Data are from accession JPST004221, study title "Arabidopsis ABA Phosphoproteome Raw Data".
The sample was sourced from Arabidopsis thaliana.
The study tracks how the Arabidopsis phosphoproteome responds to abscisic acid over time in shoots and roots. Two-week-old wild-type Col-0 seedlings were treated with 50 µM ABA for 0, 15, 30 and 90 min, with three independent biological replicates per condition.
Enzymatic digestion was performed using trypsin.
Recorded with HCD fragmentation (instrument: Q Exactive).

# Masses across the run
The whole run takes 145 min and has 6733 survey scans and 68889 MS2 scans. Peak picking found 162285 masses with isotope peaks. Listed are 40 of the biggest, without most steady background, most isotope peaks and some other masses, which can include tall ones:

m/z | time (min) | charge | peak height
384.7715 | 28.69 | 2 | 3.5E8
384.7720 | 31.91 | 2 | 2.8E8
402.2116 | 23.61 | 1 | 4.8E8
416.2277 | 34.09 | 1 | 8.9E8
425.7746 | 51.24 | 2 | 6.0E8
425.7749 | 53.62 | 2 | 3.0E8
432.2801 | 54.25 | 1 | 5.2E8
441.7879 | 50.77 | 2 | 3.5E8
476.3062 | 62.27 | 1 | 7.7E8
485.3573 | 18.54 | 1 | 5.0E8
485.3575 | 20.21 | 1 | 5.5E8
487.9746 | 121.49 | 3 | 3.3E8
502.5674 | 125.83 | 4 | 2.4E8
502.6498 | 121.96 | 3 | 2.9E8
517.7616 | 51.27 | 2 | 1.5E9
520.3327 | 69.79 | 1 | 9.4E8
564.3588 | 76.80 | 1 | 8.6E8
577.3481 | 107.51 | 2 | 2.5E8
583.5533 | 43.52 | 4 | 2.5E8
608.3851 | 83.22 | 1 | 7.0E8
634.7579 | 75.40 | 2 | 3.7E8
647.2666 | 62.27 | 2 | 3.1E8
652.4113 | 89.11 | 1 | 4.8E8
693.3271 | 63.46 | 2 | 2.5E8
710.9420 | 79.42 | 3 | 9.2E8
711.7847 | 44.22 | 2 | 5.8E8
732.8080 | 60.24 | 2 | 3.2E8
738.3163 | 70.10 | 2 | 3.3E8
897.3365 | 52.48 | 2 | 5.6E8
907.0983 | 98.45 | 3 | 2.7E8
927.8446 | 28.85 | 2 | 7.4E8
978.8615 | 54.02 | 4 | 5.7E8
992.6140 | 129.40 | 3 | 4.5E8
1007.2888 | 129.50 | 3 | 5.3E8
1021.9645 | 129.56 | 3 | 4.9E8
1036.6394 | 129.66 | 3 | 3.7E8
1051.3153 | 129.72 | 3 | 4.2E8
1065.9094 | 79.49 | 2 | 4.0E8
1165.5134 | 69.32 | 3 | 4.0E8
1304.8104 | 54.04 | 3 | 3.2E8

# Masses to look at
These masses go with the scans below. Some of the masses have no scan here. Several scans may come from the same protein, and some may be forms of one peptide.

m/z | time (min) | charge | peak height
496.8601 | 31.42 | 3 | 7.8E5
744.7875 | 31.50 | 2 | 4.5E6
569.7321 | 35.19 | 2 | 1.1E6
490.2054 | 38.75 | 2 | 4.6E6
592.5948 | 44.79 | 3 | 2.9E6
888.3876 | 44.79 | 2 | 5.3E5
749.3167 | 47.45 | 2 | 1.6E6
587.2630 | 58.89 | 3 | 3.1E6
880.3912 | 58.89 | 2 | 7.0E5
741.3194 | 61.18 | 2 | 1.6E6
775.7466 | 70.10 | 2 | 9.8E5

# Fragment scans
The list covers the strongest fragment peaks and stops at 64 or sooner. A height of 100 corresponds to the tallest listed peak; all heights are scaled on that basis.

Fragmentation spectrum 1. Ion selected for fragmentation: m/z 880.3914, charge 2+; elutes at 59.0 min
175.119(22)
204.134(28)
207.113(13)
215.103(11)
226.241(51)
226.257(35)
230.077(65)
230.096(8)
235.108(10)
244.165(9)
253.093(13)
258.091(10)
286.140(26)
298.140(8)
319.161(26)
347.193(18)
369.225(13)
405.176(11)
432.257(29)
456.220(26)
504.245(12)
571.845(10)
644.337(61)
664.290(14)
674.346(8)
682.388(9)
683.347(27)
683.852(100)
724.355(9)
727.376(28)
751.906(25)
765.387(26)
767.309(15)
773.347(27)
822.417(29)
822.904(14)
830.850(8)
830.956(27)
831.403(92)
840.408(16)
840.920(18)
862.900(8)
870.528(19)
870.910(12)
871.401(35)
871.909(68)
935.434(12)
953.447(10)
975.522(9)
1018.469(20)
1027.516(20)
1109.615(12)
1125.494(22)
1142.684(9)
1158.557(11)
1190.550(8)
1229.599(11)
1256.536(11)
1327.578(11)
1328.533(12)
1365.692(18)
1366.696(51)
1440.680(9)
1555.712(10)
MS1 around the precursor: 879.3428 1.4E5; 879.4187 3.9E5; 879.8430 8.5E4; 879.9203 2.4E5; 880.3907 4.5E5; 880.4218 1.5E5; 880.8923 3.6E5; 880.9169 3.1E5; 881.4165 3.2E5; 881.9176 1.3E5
Labelled peaks:
175.119: y1
432.257: y4
644.337: y6
953.447: y8
1125.494: y10
1256.536: y11
1327.578: y12
664.290: y12++
773.347: y14++
830.850: y15++
215.103: b2
286.140: b3
504.245: b5
935.434: b9
1328.533: b12
727.376: y7-H3PO4
1027.516: y10-H3PO4
1158.557: y11-H3PO4
1229.599: y12-H3PO4
724.355: y14-H3PO4++
1018.469: b10-H3PO4
831.403: precursor-H3PO4++
405.176: internal-DAFA
Rank 1: VDAFAMGDKT[+79.9663]PDASVR
ID confidence: near certain

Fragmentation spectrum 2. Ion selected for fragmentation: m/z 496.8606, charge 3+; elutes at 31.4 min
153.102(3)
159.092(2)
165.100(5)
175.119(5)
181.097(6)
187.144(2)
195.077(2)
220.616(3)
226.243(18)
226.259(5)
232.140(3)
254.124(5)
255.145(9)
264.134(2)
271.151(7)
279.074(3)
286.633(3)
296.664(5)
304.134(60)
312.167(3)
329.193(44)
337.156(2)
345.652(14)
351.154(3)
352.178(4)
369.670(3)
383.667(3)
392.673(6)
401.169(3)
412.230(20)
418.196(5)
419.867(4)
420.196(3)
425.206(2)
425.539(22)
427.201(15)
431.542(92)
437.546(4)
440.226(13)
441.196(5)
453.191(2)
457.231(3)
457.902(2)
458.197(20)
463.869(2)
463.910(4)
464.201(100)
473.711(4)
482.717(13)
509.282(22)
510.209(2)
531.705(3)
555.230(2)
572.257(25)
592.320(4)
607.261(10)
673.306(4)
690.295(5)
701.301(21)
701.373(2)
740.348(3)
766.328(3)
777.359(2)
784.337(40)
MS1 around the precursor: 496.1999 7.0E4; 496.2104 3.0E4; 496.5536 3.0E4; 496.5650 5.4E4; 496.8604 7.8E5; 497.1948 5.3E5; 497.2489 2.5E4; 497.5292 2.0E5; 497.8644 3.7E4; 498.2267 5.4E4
Labelled peaks:
175.119: y1
232.140: y2
329.193: y3
165.100: y3++
510.209: y4
607.261: y5
304.134: y5++
271.151: b2
457.231: b3
572.257: b4
286.633: b4++
701.301: b5
351.154: b5++
312.167: y3-NH3
412.230: y4-H3PO4
509.282: y5-H3PO4
255.145: y5-H3PO4++
690.295: y6-H3PO4
345.652: y6-H3PO4++
254.124: b2-NH3
555.230: b4-NH3
784.337: b6-H3PO4
392.673: b6-H3PO4++
441.196: b7-H3PO4++
531.705: b8-H3PO4++
673.306: a5
464.201: precursor-H3PO4+++
279.074: internal-T[+79.9663]P
159.092: immonium W
Rank 1: NRWDET[+79.9663]PT[+79.9663]PGR
ID confidence: near certain

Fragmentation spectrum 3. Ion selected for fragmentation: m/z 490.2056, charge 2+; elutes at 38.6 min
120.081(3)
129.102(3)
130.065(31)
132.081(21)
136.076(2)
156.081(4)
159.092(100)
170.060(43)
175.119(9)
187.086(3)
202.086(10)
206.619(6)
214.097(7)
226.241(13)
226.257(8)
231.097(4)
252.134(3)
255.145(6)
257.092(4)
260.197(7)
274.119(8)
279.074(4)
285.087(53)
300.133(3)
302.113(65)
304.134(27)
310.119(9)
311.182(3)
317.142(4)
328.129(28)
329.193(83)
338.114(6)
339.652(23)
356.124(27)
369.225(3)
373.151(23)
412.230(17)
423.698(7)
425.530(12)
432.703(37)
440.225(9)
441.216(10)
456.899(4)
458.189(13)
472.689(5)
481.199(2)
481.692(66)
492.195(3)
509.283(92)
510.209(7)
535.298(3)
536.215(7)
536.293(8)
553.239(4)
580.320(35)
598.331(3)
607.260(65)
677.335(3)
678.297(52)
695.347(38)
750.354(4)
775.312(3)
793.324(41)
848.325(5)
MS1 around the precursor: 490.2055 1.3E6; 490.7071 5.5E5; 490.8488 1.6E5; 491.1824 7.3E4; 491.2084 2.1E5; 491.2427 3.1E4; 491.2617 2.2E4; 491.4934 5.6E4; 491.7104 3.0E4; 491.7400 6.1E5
Labelled peaks:
175.119: y1
329.193: y3
510.209: y4
607.260: y5
304.134: y5++
678.297: y6
339.652: y6++
793.324: y7
302.113: b2
373.151: b3
311.182: y3-H2O
412.230: y4-H3PO4
492.195: y4-H2O
206.619: y4-H3PO4++
509.283: y5-H3PO4
255.145: y5-H3PO4++
580.320: y6-H3PO4
695.347: y7-H3PO4
775.312: y7-H2O
553.239: b5-H3PO4
274.119: a2
441.216: precursor-H3PO4++
481.199: precursor-H2O++
481.692: precursor-NH3++
279.074: internal-PT[+79.9663]
159.092: immonium W
Rank 1: WDAPT[+79.9663]PGR
ID confidence: near certain

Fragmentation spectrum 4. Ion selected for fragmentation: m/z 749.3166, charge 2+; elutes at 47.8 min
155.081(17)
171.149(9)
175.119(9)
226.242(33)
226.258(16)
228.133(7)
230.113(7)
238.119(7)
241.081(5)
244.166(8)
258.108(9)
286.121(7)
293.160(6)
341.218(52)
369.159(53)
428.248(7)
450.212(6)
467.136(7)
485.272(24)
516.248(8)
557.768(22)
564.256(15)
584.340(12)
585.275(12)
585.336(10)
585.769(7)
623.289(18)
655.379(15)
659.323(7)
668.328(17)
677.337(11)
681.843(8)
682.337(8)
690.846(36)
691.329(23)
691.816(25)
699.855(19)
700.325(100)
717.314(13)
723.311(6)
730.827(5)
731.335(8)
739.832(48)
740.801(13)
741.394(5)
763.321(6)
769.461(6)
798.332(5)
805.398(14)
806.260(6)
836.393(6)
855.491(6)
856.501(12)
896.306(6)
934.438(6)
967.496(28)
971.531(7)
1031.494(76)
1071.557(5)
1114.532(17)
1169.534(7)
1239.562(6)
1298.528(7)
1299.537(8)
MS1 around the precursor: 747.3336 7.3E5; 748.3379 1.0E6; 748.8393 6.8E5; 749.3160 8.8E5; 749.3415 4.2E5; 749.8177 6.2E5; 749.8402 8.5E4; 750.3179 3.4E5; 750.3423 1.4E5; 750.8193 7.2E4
Labelled peaks:
175.119: y1
450.212: y3
564.256: y4
677.337: y5
805.398: y6
934.438: y7
1031.494: y8
516.248: y8++
155.081: b2
286.121: b3
467.136: b4
967.496: y8-CH4SO
1114.532: y9-H3PO4
557.768: y9-H3PO4++
623.289: y10-H3PO4++
369.159: b4-H3PO4
723.311: b7-H3PO4
836.393: b8-H3PO4
700.325: precursor-H3PO4++
717.314: precursor-CH4SO++
740.801: precursor-NH3++
228.133: internal-LN
230.113: internal-EQ-CO
258.108: internal-EQ
Rank 1: GPMT[+79.9663]PEQLNM[+15.9949]QR
ID confidence: near certain

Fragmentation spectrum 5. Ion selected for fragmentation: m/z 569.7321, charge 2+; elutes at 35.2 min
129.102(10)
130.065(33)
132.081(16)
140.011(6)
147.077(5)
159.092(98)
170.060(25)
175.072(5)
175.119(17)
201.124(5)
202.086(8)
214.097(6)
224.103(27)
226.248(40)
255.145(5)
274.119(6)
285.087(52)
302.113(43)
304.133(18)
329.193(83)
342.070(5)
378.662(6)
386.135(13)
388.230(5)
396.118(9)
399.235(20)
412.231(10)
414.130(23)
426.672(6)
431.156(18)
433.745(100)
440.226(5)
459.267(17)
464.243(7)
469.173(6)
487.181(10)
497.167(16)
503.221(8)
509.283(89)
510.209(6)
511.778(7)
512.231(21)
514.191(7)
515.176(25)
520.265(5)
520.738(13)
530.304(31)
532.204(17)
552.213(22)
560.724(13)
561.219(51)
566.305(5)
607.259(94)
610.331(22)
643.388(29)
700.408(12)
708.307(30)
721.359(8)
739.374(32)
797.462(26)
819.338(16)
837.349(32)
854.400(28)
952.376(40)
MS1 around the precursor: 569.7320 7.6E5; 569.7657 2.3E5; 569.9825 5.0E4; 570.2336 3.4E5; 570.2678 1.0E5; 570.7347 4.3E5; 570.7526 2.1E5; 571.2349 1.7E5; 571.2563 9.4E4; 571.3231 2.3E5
Against scan 2, this peptide measures about 350.11 Da lighter. Recurring here: scan 2's y1, y3, y4, y5 and y5++.
Labelled peaks:
175.119: y1
329.193: y3
510.209: y4
607.259: y5
304.133: y5++
708.307: y6
837.349: y7
952.376: y8
302.113: b2
431.156: b3
532.204: b4
412.231: y4-H3PO4
509.283: y5-H3PO4
255.145: y5-H3PO4++
610.331: y6-H3PO4
739.374: y7-H3PO4
819.338: y7-H2O
854.400: y8-H3PO4
514.191: b4-H2O
274.119: a2
520.738: precursor-H3PO4++
560.724: precursor-H2O++
561.219: precursor-NH3++
159.092: immonium W
Rank 1: WDETPT[+79.9663]PGR
ID confidence: near certain

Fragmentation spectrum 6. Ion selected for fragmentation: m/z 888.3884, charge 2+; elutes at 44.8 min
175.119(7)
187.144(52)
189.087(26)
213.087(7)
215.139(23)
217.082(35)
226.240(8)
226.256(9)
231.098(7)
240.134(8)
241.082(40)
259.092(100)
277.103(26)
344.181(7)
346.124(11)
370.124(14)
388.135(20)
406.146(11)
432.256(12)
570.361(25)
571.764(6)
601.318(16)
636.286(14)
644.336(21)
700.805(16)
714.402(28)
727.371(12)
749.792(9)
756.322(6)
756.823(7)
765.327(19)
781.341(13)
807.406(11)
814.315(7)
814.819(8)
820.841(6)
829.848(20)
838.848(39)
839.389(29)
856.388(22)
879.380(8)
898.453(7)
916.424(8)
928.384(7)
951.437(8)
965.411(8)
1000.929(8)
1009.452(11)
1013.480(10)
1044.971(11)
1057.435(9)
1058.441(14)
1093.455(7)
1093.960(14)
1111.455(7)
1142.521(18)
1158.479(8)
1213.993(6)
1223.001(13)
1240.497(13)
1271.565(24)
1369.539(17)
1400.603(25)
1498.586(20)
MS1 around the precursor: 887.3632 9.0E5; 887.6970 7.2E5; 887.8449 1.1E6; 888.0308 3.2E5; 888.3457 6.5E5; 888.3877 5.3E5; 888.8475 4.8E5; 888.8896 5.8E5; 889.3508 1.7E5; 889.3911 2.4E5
Compared with scan 1, the neutral mass is about 15.99 Da heavier. The peaks in common include that scan's y1, y4 and y6. Moved by the same mass, divided by the ion's charge: scan 1's y14++ to 781.341, y15++ to 838.848.
Labelled peaks:
175.119: y1
432.256: y4
644.336: y6
781.341: y14++
838.848: y15++
727.371: y7-H3PO4
829.848: y15-H2O++
856.388: precursor-CH4SO++
879.380: precursor-H2O++
Rank 1: VDAFAM[+15.9949]GDKT[+79.9663]PDASVR
ID confidence: very likely

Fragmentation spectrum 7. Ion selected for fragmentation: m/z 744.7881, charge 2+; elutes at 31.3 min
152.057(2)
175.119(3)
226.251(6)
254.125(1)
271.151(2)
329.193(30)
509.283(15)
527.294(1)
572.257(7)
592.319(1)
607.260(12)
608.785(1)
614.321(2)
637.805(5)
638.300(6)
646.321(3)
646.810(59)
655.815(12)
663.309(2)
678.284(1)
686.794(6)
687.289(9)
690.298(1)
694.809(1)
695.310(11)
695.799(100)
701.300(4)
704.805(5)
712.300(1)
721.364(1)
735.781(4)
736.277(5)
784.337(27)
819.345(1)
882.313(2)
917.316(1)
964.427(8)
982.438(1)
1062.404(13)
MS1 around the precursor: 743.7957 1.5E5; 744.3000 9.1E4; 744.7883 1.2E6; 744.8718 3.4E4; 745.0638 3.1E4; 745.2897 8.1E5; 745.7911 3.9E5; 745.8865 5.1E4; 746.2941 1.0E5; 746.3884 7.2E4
Same neutral mass as scan 2, in a different charge state and at about the same time. Recurring here: scan 2's b2, b4, b5, y1, y3 and y5.
Labelled peaks:
175.119: y1
329.193: y3
607.260: y5
917.316: y7
271.151: b2
572.257: b4
701.300: b5
882.313: b6
509.283: y5-H3PO4
690.298: y6-H3PO4
819.345: y7-H3PO4
254.125: b2-NH3
784.337: b6-H3PO4
1062.404: b8-H3PO4
695.799: precursor-H3PO4++
735.781: precursor-H2O++
736.277: precursor-NH3++
Rank 1: NRWDET[+79.9663]PT[+79.9663]PGR
ID confidence: near certain

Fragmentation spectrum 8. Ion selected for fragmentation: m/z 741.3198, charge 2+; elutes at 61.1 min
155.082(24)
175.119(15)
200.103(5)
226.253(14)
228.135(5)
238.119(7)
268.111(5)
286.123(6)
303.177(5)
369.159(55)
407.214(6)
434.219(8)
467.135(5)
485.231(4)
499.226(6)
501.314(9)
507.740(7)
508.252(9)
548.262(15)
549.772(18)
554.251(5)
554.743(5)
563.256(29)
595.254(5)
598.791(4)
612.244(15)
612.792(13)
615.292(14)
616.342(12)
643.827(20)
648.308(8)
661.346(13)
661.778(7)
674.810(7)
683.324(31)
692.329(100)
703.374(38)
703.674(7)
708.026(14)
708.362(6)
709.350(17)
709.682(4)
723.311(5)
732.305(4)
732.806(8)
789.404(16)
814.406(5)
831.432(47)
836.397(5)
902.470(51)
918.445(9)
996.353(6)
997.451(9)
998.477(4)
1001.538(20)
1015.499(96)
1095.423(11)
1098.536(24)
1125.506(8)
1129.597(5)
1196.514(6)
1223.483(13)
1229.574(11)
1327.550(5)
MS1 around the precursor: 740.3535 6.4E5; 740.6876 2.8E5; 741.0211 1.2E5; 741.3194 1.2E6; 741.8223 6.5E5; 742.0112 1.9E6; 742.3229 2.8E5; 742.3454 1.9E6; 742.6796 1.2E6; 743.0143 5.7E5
Relative to scan 4, the neutral mass is about 15.99 Da lighter. The peaks in common include scan 4's b2, b3, b4 and y1. Moved by the same mass: scan 4's y3 to 434.219, y4 to 548.262, y5 to 661.346, y6 to 789.404, y7 to 918.445.
Labelled peaks:
175.119: y1
303.177: y2
434.219: y3
548.262: y4
661.346: y5
789.404: y6
918.445: y7
1015.499: y8
508.252: y8++
1196.514: y9
1327.550: y10
155.082: b2
286.123: b3
467.135: b4
998.477: y8-NH3
1098.536: y9-H3PO4
549.772: y9-H3PO4++
1229.574: y10-H3PO4
615.292: y10-H3PO4++
268.111: b3-H2O
369.159: b4-H3PO4
595.254: b6-H3PO4
723.311: b7-H3PO4
836.397: b8-H3PO4
692.329: precursor-H3PO4++
732.305: precursor-H2O++
732.806: precursor-NH3++
228.135: internal-LN
Rank 1: GPMT[+79.9663]PEQLNMQR
ID confidence: near certain

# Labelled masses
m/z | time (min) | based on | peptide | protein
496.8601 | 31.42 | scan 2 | NRWDET[+79.9663]PT[+79.9663]PGR | hypothetical protein (A0A654GF01)
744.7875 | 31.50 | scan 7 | NRWDET[+79.9663]PT[+79.9663]PGR | hypothetical protein (A0A654GF01)
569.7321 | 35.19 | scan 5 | WDETPT[+79.9663]PGR | hypothetical protein (A0A654GF01)
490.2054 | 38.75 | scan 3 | WDAPT[+79.9663]PGR | hypothetical protein (A0A654GF01)
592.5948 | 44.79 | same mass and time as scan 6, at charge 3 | VDAFAM[+15.9949]GDKT[+79.9663]PDASVR | hypothetical protein (A0A654GF01)
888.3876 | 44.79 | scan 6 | VDAFAM[+15.9949]GDKT[+79.9663]PDASVR | hypothetical protein (A0A654GF01)
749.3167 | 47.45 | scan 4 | GPMT[+79.9663]PEQLNM[+15.9949]QR | hypothetical protein (A0A654GF01)
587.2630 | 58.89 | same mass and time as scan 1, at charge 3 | VDAFAMGDKT[+79.9663]PDASVR | hypothetical protein (A0A654GF01)
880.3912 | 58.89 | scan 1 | VDAFAMGDKT[+79.9663]PDASVR | hypothetical protein (A0A654GF01)
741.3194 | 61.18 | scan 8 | GPMT[+79.9663]PEQLNMQR | hypothetical protein (A0A654GF01)
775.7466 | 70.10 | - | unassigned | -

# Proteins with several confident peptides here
- Scans 1, 2, 3, 4, 5, 6, 7 and 8: 5 peptides of hypothetical protein (AN1_LOCUS26742, A0A654GF01). These scans cover residues 120-135, 227-234, 246-256 and 340-351 of its 1270 residues.